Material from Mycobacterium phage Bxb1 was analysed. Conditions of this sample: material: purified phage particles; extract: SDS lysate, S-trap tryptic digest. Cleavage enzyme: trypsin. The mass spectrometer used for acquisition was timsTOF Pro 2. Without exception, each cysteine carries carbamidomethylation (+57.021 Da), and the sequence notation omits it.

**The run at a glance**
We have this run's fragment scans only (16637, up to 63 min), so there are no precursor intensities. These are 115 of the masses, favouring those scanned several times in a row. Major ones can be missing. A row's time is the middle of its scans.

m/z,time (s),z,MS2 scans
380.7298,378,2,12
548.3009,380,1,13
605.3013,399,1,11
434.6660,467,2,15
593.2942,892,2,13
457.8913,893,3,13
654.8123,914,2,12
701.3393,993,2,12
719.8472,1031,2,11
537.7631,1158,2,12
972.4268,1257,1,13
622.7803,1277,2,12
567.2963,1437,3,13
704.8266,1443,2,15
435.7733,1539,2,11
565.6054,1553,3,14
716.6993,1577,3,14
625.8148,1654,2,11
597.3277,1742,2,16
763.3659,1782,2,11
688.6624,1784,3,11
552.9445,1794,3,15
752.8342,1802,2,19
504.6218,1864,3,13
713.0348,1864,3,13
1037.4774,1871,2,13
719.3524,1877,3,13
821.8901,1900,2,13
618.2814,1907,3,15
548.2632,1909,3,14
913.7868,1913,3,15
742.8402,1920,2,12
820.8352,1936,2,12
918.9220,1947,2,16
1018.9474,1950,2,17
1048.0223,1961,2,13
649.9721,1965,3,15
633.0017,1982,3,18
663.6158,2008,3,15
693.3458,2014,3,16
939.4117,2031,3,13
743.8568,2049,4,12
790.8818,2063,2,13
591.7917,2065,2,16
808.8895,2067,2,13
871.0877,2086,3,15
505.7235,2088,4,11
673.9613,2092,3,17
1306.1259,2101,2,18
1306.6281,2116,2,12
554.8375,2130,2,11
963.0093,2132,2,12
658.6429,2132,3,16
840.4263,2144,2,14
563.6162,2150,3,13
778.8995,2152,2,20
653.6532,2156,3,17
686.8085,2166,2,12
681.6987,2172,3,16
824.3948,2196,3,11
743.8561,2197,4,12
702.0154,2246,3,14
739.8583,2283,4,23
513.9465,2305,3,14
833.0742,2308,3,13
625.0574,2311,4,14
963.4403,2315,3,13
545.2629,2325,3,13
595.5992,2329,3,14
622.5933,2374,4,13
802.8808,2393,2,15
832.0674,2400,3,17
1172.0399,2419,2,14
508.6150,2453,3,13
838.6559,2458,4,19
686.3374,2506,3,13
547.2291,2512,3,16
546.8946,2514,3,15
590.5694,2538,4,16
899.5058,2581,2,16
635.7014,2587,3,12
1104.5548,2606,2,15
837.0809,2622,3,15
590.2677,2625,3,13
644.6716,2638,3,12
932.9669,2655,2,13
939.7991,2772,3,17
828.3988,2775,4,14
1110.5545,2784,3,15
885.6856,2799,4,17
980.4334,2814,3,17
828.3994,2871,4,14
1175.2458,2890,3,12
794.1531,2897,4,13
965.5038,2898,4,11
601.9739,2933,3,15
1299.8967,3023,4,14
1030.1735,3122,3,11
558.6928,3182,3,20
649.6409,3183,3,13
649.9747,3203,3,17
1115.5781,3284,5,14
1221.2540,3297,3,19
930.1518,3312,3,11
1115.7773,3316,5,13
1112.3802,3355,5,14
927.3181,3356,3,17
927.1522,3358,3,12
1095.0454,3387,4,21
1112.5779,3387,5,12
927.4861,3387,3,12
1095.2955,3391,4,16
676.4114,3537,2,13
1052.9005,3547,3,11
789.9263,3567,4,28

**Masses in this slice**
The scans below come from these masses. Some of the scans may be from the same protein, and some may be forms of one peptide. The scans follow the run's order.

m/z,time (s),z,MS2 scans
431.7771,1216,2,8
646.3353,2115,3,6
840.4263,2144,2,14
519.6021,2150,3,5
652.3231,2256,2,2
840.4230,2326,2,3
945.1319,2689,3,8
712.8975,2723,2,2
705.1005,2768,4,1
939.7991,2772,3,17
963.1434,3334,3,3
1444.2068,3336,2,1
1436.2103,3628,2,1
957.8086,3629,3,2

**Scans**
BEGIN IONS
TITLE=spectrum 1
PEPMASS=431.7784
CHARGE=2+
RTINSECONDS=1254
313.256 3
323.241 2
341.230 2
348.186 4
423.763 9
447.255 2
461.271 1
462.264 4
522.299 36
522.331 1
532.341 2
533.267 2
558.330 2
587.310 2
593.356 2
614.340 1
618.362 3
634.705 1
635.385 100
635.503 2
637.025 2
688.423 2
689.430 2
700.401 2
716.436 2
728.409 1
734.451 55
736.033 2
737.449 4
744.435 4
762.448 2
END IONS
Possible sequences:
* KVLYAIR (strong)
Peaks accounted for: y(4) 522.299, y(5) 635.385, y(6) 734.451, y(3)-18 341.230, y(5)-17 618.362, b(3)-18 323.241, b(5)-17 558.330, a(3) 313.256

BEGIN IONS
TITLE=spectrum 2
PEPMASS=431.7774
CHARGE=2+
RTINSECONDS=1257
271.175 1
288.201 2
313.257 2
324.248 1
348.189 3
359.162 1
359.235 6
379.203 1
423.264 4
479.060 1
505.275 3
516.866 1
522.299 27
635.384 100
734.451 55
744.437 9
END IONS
The same precursor as scan 1 and at about the same time. Recurring here: scan 1's y(4), y(5) and y(6).
Possible sequences:
* KVLYAIR (very strong)
Peaks accounted for: y(2) 288.201, y(3) 359.235, y(4) 522.299, y(5) 635.384, y(6) 734.451, y(2)-17 271.175, y(4)-17 505.275, a(3) 313.257, p-17^2+ 423.264, internal LYA 348.189

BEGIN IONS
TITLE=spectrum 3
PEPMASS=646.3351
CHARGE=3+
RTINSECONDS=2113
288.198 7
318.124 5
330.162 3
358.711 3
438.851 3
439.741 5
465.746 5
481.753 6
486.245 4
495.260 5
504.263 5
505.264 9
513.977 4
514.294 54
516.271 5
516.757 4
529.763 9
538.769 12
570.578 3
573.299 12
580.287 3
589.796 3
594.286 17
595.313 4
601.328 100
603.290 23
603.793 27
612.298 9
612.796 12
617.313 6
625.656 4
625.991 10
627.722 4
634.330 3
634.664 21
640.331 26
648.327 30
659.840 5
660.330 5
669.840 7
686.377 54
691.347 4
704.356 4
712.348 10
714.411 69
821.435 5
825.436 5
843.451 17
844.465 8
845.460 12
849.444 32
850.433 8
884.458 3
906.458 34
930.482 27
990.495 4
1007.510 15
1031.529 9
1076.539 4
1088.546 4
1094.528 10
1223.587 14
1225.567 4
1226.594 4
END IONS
Possible sequences:
* TRLSDLYGTSEISPELR (very strong)
Peaks accounted for: y(2) 288.198, y(4) 514.294, y(5) 601.328, y(6) 714.411, y(7) 843.451, y(8) 930.482, y(8)^2+ 465.746, y(9) 1031.529, y(9)^2+ 516.271, y(10) 1088.546, b(5) 573.299, b(6) 686.377, b(7) 849.444, b(8) 906.458, b(9) 1007.510, b(9)^2+ 504.263, b(10) 1094.528, b(11) 1223.587, b(11)^2+ 612.298, b(13)^2+ 712.348, y(7)-18 825.436, y(11)-18^2+ 617.313, b(9)-17 990.495, b(9)-18^2+ 495.260, b(10)-18 1076.539, b(10)-18^2+ 538.769, b(11)-18^2+ 603.290, b(11)-17^2+ 603.793, b(12)-18^2+ 659.840, b(12)-17^2+ 660.330, p-18^3+ 640.331, internal SEI 330.162, b(11)^2+ 13C 612.796

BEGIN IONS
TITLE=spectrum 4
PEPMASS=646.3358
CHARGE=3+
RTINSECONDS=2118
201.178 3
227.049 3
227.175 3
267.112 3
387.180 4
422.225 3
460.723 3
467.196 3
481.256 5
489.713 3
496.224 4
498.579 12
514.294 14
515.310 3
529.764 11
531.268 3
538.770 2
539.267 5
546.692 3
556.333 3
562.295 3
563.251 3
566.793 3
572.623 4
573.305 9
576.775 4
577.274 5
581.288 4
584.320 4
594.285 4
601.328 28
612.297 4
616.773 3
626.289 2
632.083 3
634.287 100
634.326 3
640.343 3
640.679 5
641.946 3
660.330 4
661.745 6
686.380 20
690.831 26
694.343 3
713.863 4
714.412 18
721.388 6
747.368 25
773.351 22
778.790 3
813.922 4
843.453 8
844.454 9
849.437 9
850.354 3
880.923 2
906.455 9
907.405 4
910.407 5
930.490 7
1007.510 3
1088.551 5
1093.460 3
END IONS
Same precursor as scan 3 and at about the same time. The peaks in common include that scan's b(9), b(11)^2+, y(4), y(5), y(6), y(7), y(8) and y(10).
Possible sequences:
* TRLSDLYGTSEISPELR (very strong)
Peaks accounted for: y(4) 514.294, y(5) 601.328, y(6) 714.412, y(7) 843.453, y(7)^2+ 422.225, y(8) 930.490, y(10) 1088.551, b(5) 573.305, b(6) 686.380, b(7) 849.437, b(8) 906.455, b(9) 1007.510, b(11)^2+ 612.297, b(10)-18^2+ 538.770, b(10)-17^2+ 539.267, b(12)-17^2+ 660.330

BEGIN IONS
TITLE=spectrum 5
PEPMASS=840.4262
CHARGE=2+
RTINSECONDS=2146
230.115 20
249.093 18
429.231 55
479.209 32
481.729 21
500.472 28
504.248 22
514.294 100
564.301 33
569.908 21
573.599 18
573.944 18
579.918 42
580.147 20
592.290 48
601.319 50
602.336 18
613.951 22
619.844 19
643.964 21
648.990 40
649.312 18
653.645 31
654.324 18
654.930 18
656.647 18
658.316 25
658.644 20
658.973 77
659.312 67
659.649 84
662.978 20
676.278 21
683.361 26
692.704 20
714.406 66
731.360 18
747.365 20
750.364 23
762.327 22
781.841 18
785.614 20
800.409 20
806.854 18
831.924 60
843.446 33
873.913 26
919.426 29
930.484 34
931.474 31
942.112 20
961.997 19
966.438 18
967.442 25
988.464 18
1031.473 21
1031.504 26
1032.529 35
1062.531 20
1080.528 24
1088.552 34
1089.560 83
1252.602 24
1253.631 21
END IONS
Against scan 3, this peptide measures about 257.15 Da lighter. Recurring here: scan 3's y(4), y(5), y(6), y(7), y(8) and y(10). Moved by the same mass: scan 3's b(6) to 429.231 (b(4) here), b(7) to 592.290 (b(5) here), b(8) to 649.312 (b(6) here), b(9) to 750.364 (b(7) here), b(11) to 966.438 (b(9) here).
Possible sequences:
* LSDLYGTSEISPELR (very strong)
Peaks accounted for: y(4) 514.294, y(5) 601.319, y(6) 714.406, y(7) 843.446, y(8) 930.484, y(10) 1088.552, b(4) 429.231, b(5) 592.290, b(6) 649.312, b(7) 750.364, b(9) 966.438, y(13)-18^2+ 731.360, a(5) 564.301, p-17^2+ 831.924, internal SDLY 479.209

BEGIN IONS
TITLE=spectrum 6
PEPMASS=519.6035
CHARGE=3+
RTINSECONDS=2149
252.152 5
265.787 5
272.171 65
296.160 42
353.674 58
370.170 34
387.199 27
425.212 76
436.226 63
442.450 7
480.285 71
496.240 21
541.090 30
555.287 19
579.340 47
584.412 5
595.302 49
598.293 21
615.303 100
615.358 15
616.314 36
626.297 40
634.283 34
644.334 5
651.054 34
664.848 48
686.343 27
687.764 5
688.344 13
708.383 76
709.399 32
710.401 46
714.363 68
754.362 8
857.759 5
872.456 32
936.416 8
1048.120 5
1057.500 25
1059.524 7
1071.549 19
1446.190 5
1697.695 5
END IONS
Possible sequences:
* VEPPTALYAEVDPR (very strong)
Peaks accounted for: y(2) 272.171, y(3) 387.199, y(5) 615.303, y(6) 686.343, y(7)^2+ 425.212, y(11)^2+ 616.314, y(12)^2+ 664.848, b(6) 595.302, b(7) 708.383, b(10) 1071.549, y(3)-17 370.170, y(5)-17 598.293, internal PPT 296.160

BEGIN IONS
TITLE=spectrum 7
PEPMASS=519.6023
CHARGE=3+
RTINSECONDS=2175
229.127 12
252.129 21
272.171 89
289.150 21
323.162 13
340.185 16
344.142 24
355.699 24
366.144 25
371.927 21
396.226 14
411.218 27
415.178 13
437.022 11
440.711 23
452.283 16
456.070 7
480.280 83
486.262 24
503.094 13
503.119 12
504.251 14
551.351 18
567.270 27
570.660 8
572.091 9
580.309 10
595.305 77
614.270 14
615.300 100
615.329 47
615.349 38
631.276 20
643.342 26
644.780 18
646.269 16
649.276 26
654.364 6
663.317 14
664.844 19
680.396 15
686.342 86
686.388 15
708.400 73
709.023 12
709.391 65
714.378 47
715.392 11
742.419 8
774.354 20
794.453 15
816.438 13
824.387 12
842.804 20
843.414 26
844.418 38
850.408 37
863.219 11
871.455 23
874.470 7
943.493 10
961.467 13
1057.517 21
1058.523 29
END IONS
The same precursor as scan 6 and at about the same time. Recurring here: that scan's b(6), b(7), y(2), y(5), y(6) and y(12)^2+.
Possible sequences:
* VEPPTALYAEVDPR (very strong)
Peaks accounted for: y(2) 272.171, y(4) 486.262, y(5) 615.300, y(6) 686.342, y(12)^2+ 664.844, b(6) 595.305, b(7) 708.400, b(8) 871.455, a(7) 680.396, internal EVD 344.142, internal AEVD 415.178, internal PPTAL 480.280, internal PPTALY 643.342

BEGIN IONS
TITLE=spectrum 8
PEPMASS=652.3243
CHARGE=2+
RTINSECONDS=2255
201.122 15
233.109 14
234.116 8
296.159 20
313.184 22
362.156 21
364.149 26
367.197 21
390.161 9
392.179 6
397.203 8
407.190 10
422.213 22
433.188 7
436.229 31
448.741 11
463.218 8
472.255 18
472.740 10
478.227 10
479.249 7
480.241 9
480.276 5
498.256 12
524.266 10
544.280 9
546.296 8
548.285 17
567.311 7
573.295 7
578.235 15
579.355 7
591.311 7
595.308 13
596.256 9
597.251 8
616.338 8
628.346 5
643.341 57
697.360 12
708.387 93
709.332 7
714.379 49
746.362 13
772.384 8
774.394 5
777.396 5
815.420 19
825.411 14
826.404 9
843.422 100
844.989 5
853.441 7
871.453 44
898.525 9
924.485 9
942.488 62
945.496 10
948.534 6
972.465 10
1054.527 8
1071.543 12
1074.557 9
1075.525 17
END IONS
Relative to scan 7, this peptide measures about 253.15 Da lighter. Recurring here: that scan's b(6), b(7) and b(8). Shifted by that mass: scan 7's y(4) to 233.109 (y(2) here), y(5) to 362.156 (y(3) here), y(6) to 433.188 (y(4) here).
Possible sequences:
* VEPPTALYAEVD (very strong)
Peaks accounted for: y(2) 233.109, y(3) 362.156, y(4) 433.188, y(5) 596.256, y(6) 709.332, y(10) 1075.525, b(5) 524.266, b(6) 595.308, b(7) 708.387, b(8) 871.453, b(9) 942.488, b(10) 1071.543, y(5)-18 578.235, b(8)-18 853.441, b(9)-18 924.485, a(2) 201.122, a(6) 567.311, internal PPT 296.159, internal YAE 364.149, internal PPTA 367.197, internal YAEV 463.218, internal PPTAL 480.276, internal PPTALY 643.341

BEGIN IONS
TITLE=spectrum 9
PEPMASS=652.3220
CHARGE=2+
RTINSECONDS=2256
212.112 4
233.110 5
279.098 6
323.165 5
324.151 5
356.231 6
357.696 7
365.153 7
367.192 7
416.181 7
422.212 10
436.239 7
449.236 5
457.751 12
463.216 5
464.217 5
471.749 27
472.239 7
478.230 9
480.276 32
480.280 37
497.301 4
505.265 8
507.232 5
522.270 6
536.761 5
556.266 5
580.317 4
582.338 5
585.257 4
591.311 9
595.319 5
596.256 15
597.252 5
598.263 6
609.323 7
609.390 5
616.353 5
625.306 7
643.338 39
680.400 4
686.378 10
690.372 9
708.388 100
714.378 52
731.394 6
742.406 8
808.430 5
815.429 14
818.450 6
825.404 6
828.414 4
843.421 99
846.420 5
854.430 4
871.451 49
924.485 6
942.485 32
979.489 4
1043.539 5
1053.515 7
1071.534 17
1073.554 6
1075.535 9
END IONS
Same precursor as scan 8 and at about the same time. The peaks in common include scan 8's b(6), b(7), b(8), b(9), b(10), y(2), y(5) and y(10).
Possible sequences:
* VEPPTALYAEVD (very strong)
Peaks accounted for: y(2) 233.110, y(5) 596.256, y(10) 1075.535, b(6) 595.319, b(7) 708.388, b(8) 871.451, b(9) 942.485, b(10) 1071.534, b(7)-18 690.372, b(9)-18 924.485, b(10)-18 1053.515, a(7) 680.400, a(10) 1043.539, internal TALY 449.236, internal YAEV 463.216, internal PPTAL 480.280

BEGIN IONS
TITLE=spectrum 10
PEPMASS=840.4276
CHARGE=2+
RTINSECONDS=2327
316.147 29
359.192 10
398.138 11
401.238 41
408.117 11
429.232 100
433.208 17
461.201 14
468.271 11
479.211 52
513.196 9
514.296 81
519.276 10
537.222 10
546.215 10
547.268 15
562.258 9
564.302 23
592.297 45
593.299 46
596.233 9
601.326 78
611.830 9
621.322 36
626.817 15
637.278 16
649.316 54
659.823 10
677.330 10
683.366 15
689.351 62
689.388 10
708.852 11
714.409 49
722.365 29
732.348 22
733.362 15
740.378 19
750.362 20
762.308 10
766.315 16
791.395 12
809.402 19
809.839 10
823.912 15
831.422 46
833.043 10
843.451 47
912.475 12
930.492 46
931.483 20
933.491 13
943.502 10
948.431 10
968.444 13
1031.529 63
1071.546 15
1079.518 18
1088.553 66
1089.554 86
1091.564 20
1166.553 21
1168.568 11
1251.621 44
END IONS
Same precursor as scan 5, but 3 min later. The peaks in common include scan 5's b(6), b(7), y(4), y(5), y(6), y(7), y(8) and y(10).
Possible sequences:
* LSDLYGTSEISPELR (very strong)
Peaks accounted for: y(4) 514.296, y(5) 601.326, y(6) 714.409, y(7) 843.451, y(8) 930.492, y(9) 1031.529, y(10) 1088.553, y(11) 1251.621, b(3) 316.147, b(4) 429.232, b(5) 592.297, b(6) 649.316, b(7) 750.362, b(10) 1079.518, b(11) 1166.553, y(8)-18 912.475, b(7)-18 732.348, b(9)-18 948.431, a(4) 401.238, a(5) 564.302, a(6) 621.322, a(7) 722.365, p-18^2+ 831.422, internal SDLY 479.211, y(10) 13C 1089.554

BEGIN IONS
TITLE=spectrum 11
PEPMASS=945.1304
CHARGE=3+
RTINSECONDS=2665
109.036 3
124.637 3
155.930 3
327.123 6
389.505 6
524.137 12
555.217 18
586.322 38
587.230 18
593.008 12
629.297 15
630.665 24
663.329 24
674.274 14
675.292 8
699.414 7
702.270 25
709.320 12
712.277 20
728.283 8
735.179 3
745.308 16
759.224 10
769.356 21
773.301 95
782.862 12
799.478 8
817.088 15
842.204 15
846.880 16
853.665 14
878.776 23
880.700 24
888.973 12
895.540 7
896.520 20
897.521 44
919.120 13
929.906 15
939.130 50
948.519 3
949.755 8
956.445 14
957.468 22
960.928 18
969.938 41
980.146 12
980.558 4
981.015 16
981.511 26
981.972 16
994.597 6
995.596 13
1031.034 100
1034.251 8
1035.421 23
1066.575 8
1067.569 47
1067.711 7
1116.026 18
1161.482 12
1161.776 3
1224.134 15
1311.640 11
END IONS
Possible sequences:
* AEGEWEAPTSTPHGLEM(+15.99)VPVIPISNR (strong)
Peaks accounted for: y(5) 586.322, y(6) 699.414, y(8) 895.540, y(9) 994.597, y(19)^2+ 1031.034, y(20)^2+ 1066.575, y(22)^2+ 1224.134, b(6) 702.270, b(7) 773.301, b(16)^2+ 846.880, b(18)^2+ 969.938, b(5)-18 555.217, b(18)-18^2+ 960.928, a(6) 674.274, p-18^3+ 939.130

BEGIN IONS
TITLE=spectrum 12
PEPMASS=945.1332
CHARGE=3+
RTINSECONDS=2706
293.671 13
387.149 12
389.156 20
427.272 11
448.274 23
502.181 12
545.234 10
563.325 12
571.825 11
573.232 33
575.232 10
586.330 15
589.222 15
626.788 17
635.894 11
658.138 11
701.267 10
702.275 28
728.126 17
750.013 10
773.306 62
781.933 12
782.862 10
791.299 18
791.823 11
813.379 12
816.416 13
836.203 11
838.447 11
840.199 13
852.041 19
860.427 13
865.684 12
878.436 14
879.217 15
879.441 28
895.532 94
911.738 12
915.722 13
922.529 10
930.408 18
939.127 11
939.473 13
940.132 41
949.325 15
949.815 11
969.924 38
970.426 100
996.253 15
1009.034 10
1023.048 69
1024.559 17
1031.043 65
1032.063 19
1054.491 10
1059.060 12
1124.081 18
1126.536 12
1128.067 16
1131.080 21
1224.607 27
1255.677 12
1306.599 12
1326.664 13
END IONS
The same precursor as scan 11. The peaks in common include that scan's b(6), b(7), b(18)^2+, y(5), y(8) and y(19)^2+.
Possible sequences:
* AEGEWEAPTSTPHGLEM(+15.99)VPVIPISNR (weak)
Peaks accounted for: y(5) 586.330, y(5)^2+ 293.671, y(8) 895.532, y(8)^2+ 448.274, y(19)^2+ 1031.043, y(21)^2+ 1131.080, y(24)^3+ 878.436, b(4) 387.149, b(5) 573.232, b(6) 702.275, b(7) 773.306, b(18)^2+ 969.924, a(5) 545.234, p-18^3+ 939.127, p-17^3+ 939.473

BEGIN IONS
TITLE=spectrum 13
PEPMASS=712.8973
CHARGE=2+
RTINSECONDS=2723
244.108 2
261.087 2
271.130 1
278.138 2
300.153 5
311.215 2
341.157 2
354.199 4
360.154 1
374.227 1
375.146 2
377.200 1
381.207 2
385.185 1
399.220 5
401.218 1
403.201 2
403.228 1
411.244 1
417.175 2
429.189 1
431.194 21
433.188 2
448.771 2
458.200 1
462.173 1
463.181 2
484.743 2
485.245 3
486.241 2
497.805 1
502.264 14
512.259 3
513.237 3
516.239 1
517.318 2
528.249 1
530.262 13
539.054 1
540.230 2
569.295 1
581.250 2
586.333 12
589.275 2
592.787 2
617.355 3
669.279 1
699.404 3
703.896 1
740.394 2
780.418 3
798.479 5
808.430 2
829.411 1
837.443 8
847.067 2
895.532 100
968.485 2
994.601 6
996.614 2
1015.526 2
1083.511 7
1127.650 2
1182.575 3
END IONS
Against scan 11, the neutral mass is about 1408.59 Da lighter. Recurring here: that scan's y(5), y(6), y(8) and y(9).
Possible sequences:
* GLEMVPVIPISNR (very strong)
Peaks accounted for: y(5) 586.333, y(6) 699.404, y(7) 798.479, y(8) 895.532, y(9) 994.601, y(9)^2+ 497.805, b(3) 300.153, b(4) 431.194, b(5) 530.262, a(4) 403.201, a(5) 502.264, p-18^2+ 703.896, internal EM 261.087, internal EMV 360.154

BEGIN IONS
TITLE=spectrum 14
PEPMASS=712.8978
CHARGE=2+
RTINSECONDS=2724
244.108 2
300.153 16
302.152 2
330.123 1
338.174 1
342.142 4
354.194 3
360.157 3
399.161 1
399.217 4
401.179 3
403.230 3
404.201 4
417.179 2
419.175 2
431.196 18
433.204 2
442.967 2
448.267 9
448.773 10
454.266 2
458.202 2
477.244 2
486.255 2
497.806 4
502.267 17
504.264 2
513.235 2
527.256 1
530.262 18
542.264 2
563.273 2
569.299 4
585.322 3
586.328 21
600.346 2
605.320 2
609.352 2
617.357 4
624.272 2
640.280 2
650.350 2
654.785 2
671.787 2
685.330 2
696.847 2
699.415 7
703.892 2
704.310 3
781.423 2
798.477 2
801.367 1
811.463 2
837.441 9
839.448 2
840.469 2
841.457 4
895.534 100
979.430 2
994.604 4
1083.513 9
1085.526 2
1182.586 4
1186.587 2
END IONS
Same precursor as scan 13 and at about the same time. Shared peaks include scan 13's b(4), b(5), y(5), y(6), y(7), y(8), y(9) and y(9)^2+.
Possible sequences:
* GLEMVPVIPISNR (very strong)
Peaks accounted for: y(5) 586.328, y(6) 699.415, y(7) 798.477, y(8) 895.534, y(8)^2+ 448.267, y(9) 994.604, y(9)^2+ 497.806, b(3) 300.153, b(4) 431.196, b(5) 530.262, y(5)-17 569.299, a(5) 502.267, p-18^2+ 703.892, internal EMV 360.157

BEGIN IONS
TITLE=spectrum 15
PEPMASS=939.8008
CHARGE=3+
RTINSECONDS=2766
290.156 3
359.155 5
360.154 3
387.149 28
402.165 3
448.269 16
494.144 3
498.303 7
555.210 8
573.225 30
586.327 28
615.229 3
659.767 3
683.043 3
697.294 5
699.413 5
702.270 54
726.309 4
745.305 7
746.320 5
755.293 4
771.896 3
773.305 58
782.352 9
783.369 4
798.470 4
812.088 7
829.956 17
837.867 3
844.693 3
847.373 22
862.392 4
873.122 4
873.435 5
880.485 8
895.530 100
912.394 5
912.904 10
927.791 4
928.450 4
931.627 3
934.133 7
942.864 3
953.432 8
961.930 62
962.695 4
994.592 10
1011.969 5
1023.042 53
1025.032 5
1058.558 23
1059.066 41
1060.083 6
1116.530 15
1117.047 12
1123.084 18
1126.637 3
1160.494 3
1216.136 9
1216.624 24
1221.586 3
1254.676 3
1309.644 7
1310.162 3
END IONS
Compared with scan 11, the neutral mass is about 15.99 Da lighter. Recurring here: scan 11's b(6), b(7), y(5), y(6), y(8) and y(9). Moved by the same mass, divided by the ion's charge: that scan's b(18)^2+ to 961.930, y(19)^2+ to 1023.042, y(20)^2+ to 1058.558, y(22)^2+ to 1216.136.
Possible sequences:
* AEGEWEAPTSTPHGLEMVPVIPISNR (very strong)
Peaks accounted for: y(5) 586.327, y(6) 699.413, y(7) 798.470, y(8) 895.530, y(8)^2+ 448.269, y(9) 994.592, y(11) 1254.676, y(15)^2+ 829.956, y(16)^2+ 880.485, y(19)^2+ 1023.042, y(20)^2+ 1058.558, y(21)^2+ 1123.084, y(22)^2+ 1216.136, b(4) 387.149, b(5) 573.225, b(6) 702.270, b(7) 773.305, b(13)^2+ 697.294, b(15)^2+ 782.352, b(17)^2+ 912.394, b(18)^2+ 961.930, b(21)^2+ 1116.530, b(23)^2+ 1221.586, b(5)-18 555.210, b(7)-18 755.293, b(16)-18^2+ 837.867, a(4) 359.155, p-17^3+ 934.133, internal EMV 360.154, y(20)^2+ 13C 1059.066

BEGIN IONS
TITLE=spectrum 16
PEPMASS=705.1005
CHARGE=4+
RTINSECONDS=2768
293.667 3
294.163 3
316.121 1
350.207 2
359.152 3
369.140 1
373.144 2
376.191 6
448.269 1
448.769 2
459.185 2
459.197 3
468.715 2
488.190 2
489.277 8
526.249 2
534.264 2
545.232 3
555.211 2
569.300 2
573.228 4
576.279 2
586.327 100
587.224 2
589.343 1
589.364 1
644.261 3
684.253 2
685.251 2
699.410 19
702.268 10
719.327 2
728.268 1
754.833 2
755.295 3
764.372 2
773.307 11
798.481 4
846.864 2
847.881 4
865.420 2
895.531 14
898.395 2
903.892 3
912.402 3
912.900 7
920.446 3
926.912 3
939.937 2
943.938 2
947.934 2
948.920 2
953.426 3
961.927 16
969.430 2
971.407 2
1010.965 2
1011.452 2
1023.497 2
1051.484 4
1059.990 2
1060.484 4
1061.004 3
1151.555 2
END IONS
Same neutral mass as scan 15, at another charge and at about the same time. Recurring here: that scan's b(7), b(17)^2+, b(18)^2+, y(5), y(6), y(7), y(8) and y(8)^2+.
Possible sequences:
* AEGEWEAPTSTPHGLEMVPVIPISNR (strong)
Peaks accounted for: y(3) 376.191, y(4) 489.277, y(5) 586.327, y(5)^2+ 293.667, y(6) 699.410, y(6)^2+ 350.207, y(7) 798.481, y(8) 895.531, y(8)^2+ 448.269, b(5) 573.228, b(6) 702.268, b(7) 773.307, b(9) 971.407, b(17)^2+ 912.402, b(18)^2+ 961.927, b(20)^2+ 1059.990, y(5)-17 569.300, b(4)-18 369.140, b(5)-18 555.211, b(6)-18 684.253, b(7)-18 755.295, a(5) 545.232, internal PHGLE 534.264, b(20)^2+ 13C 1060.484

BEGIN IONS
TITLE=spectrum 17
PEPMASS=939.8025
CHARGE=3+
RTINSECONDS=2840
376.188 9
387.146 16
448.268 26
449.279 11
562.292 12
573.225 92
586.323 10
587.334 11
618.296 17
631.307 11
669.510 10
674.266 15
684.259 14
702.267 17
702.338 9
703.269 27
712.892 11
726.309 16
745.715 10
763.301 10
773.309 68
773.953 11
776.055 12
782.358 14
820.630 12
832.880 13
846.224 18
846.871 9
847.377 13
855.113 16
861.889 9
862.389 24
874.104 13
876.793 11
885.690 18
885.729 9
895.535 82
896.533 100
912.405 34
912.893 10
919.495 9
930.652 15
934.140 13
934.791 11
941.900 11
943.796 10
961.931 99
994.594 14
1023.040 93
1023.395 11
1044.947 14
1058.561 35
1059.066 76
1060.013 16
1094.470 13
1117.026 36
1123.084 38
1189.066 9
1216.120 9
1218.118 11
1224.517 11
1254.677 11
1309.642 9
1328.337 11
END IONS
Same precursor as scan 15. Recurring here: scan 15's y(8), y(8)^2+, y(9), y(11), y(19)^2+, y(20)^2+, y(21)^2+ and y(22)^2+.
Possible sequences:
* AEGEWEAPTSTPHGLEMVPVIPISNR (strong)
Peaks accounted for: y(3) 376.188, y(5) 586.323, y(8) 895.535, y(8)^2+ 448.268, y(9) 994.594, y(11) 1254.677, y(13)^2+ 712.892, y(19)^2+ 1023.040, y(20)^2+ 1058.561, y(21)^2+ 1123.084, y(22)^2+ 1216.120, b(4) 387.146, b(5) 573.225, b(6) 702.267, b(7) 773.309, b(15)^2+ 782.358, b(16)^2+ 846.871, b(17)^2+ 912.405, b(18)^2+ 961.931, b(20)^2+ 1060.013, b(6)-18 684.259, p-17^3+ 934.140, b(16)^2+ 13C 847.377, y(20)^2+ 13C 1059.066

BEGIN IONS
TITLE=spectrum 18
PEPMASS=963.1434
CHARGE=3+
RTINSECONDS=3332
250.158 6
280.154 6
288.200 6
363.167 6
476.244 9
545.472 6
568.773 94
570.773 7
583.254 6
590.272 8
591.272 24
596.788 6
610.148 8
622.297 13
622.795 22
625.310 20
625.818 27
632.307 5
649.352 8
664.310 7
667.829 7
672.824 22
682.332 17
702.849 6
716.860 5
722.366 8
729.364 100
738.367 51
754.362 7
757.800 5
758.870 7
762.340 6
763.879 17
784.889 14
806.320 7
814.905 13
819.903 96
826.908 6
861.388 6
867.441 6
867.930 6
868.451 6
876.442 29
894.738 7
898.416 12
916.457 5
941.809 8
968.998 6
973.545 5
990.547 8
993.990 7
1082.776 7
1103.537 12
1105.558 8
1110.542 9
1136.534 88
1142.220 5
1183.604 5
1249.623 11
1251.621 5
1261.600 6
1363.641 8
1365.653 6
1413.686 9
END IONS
Possible sequences:
* AIYGADGNEIVSATLYLPDTTM(+15.99)TWLR (strong)
Peaks accounted for: y(2) 288.200, y(5) 722.366, y(9) 1136.534, y(9)^2+ 568.773, y(10) 1249.623, y(10)^2+ 625.310, b(5) 476.244, b(6) 591.272, b(8) 762.340, b(11) 1103.537, b(13) 1261.600, p-64^3+ 941.809, y(10)^2+ 13C 625.818

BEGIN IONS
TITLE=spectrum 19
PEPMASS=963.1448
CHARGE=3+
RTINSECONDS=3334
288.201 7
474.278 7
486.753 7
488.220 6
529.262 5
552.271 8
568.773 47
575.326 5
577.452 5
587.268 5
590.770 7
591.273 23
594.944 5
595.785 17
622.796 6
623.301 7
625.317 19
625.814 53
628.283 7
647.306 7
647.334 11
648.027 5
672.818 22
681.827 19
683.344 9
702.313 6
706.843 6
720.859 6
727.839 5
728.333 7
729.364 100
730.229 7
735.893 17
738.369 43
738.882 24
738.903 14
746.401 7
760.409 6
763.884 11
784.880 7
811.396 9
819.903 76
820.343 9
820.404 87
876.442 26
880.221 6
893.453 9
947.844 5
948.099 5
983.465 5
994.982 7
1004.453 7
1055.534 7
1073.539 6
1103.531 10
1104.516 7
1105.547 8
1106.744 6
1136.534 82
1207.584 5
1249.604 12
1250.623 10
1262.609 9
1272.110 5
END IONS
Same precursor as scan 18 and at about the same time. The peaks in common include scan 18's b(6), b(11), y(2), y(9), y(9)^2+, y(10) and y(10)^2+.
Possible sequences:
* AIYGADGNEIVSATLYLPDTTM(+15.99)TWLR (strong)
Peaks accounted for: y(2) 288.201, y(3) 474.278, y(4) 575.326, y(9) 1136.534, y(9)^2+ 568.773, y(10) 1249.604, y(10)^2+ 625.317, y(11)^2+ 706.843, b(6) 591.273, b(10) 1004.453, b(11) 1103.531

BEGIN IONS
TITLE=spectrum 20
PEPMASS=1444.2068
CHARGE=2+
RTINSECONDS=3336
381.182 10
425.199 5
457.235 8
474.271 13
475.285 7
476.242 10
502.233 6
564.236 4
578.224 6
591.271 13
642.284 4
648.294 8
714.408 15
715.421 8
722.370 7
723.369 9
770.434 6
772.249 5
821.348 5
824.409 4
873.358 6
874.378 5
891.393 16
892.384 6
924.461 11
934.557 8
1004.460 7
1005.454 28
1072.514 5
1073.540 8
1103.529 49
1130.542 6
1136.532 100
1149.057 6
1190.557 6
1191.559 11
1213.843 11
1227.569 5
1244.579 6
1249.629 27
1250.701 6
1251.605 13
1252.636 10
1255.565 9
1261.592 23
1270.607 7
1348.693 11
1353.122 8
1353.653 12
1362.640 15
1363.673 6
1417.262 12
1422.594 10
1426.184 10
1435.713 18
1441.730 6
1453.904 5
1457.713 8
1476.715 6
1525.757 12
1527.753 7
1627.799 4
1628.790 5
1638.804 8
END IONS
The same neutral mass as scan 18, in a different charge state and at about the same time. Recurring here: that scan's b(5), b(6), b(11), b(13), y(5), y(9) and y(10).
Possible sequences:
* AIYGADGNEIVSATLYLPDTTM(+15.99)TWLR (very strong)
Peaks accounted for: y(3) 474.271, y(5) 722.370, y(7) 924.461, y(9) 1136.532, y(10) 1249.629, y(12) 1525.757, y(20)^2+ 1149.057, y(23)^2+ 1270.607, b(5) 476.242, b(6) 591.271, b(7) 648.294, b(9) 891.393, b(10) 1004.460, b(11) 1103.529, b(12) 1190.557, b(13) 1261.592, b(14) 1362.640, b(16) 1638.804, b(9)-18 873.358, b(13)-17 1244.579, b(15)-18 1457.713, p-17^2+ 1435.713

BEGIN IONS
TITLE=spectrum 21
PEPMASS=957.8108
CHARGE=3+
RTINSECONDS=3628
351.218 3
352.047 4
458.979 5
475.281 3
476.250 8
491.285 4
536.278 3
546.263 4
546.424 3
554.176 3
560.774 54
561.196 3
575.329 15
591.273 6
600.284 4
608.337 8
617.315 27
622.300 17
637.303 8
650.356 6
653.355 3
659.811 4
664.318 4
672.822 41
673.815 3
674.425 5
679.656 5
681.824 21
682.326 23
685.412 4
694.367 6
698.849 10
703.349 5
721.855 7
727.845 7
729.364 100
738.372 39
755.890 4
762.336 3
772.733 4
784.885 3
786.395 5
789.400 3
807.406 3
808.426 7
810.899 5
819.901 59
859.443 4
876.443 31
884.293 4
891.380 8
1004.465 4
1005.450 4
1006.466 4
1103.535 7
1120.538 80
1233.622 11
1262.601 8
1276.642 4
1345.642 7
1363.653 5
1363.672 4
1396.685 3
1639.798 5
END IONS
Relative to scan 20, the neutral mass is about 15.99 Da lighter. Shared peaks include scan 20's b(5), b(6), b(9), b(10) and b(11). Shifted by that mass: that scan's y(9) to 1120.538, y(10) to 1233.622.
Possible sequences:
* AIYGADGNEIVSATLYLPDTTMTWLR (strong)
Peaks accounted for: y(4) 575.329, y(6) 807.406, y(9) 1120.538, y(9)^2+ 560.774, y(10) 1233.622, y(10)^2+ 617.315, y(11) 1396.685, y(11)^2+ 698.849, b(5) 476.250, b(6) 591.273, b(8) 762.336, b(9) 891.380, b(10) 1004.465, b(11) 1103.535, y(6)-18 789.400, y(8)-17 1006.466, internal TLYL 491.285

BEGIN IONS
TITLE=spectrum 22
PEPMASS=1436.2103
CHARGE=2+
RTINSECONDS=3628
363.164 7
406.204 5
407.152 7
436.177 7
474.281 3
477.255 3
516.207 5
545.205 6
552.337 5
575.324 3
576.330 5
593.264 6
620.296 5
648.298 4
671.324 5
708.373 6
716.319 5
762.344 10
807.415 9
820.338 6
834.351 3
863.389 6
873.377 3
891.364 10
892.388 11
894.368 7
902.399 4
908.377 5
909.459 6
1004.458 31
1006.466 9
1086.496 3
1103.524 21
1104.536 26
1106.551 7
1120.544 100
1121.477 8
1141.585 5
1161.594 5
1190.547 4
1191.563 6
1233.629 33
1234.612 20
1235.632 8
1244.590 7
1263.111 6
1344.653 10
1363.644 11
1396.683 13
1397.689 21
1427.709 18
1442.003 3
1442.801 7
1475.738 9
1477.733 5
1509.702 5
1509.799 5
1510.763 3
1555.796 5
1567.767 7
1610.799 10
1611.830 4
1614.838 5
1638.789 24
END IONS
The same neutral mass as scan 21, at another charge and at about the same time. Shared peaks include that scan's b(8), b(10), b(11), y(4), y(6), y(9), y(10) and y(11).
Possible sequences:
* AIYGADGNEIVSATLYLPDTTMTWLR (very strong)
Peaks accounted for: y(3) 474.281, y(4) 575.324, y(6) 807.415, y(9) 1120.544, y(10) 1233.629, y(11) 1396.683, y(12) 1509.799, y(13) 1610.799, b(7) 648.298, b(8) 762.344, b(10) 1004.458, b(11) 1103.524, b(12) 1190.547, b(15) 1475.738, b(16) 1638.789, y(8)-17 1006.466, b(9)-18 873.377, b(11)-17 1086.496, b(13)-17 1244.590, b(14)-18 1344.653, p-17^2+ 1427.709, internal YGAD 407.152, b(11) 13C 1104.536, y(11) 13C 1397.689

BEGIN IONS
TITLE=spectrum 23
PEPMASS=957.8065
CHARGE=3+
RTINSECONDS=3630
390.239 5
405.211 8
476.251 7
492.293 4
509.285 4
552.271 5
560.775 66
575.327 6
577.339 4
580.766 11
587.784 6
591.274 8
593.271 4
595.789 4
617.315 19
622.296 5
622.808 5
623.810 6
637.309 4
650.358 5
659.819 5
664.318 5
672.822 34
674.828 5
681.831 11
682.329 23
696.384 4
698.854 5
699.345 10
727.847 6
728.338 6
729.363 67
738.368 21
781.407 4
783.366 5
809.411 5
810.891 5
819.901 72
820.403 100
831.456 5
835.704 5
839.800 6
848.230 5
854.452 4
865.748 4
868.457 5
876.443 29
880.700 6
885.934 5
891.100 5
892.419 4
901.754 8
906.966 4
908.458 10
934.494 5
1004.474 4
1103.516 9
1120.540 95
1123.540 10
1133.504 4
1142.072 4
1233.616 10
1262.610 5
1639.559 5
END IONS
Same neutral mass as scan 22, in a different charge state and at about the same time. Recurring here: that scan's b(10), b(11), y(4), y(9) and y(10).
Possible sequences:
* AIYGADGNEIVSATLYLPDTTMTWLR (strong)
Peaks accounted for: y(4) 575.327, y(7) 908.458, y(9) 1120.540, y(9)^2+ 560.775, y(10) 1233.616, y(10)^2+ 617.315, y(11)^2+ 698.854, y(16)^2+ 934.494, y(23)^2+ 1262.610, b(4) 405.211, b(5) 476.251, b(6) 591.274, b(10) 1004.474, b(11) 1103.516, y(9)-17^2+ 552.271, y(15)-17^2+ 876.443, internal LYL 390.239

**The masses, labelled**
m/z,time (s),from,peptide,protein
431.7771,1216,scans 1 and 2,KVLYAIR,Portal protein (Q9B0B0)
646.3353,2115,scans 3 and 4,TRLSDLYGTSEISPELR,Portal protein (Q9B0B0)
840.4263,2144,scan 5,LSDLYGTSEISPELR,Portal protein (Q9B0B0)
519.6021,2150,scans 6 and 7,VEPPTALYAEVDPR,Portal protein (Q9B0B0)
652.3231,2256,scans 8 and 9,VEPPTALYAEVD,Portal protein (Q9B0B0)
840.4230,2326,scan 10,LSDLYGTSEISPELR,Portal protein (Q9B0B0)
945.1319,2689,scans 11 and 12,AEGEWEAPTSTPHGLEM(+15.99)VPVIPISNR,Portal protein (Q9B0B0)
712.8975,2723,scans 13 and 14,GLEMVPVIPISNR,Portal protein (Q9B0B0)
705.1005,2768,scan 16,AEGEWEAPTSTPHGLEMVPVIPISNR,Portal protein (Q9B0B0)
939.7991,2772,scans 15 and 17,AEGEWEAPTSTPHGLEMVPVIPISNR,Portal protein (Q9B0B0)
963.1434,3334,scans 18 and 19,AIYGADGNEIVSATLYLPDTTM(+15.99)TWLR,Portal protein (Q9B0B0)
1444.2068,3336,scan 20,AIYGADGNEIVSATLYLPDTTM(+15.99)TWLR,Portal protein (Q9B0B0)
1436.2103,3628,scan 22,AIYGADGNEIVSATLYLPDTTMTWLR,Portal protein (Q9B0B0)
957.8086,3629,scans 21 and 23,AIYGADGNEIVSATLYLPDTTMTWLR,Portal protein (Q9B0B0)

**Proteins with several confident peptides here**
- Scans 1, 2, 3, 4, 5, 6, 7, 8, 9, 10, 11, 13, 14, 15, 16, 17, 18, 19, 20, 21, 22 and 23: 8 peptides of Portal protein (11, Q9B0B0). These scans cover residues 149-162 and 165-240 of its 488 residues. Scan 12 may belong here too.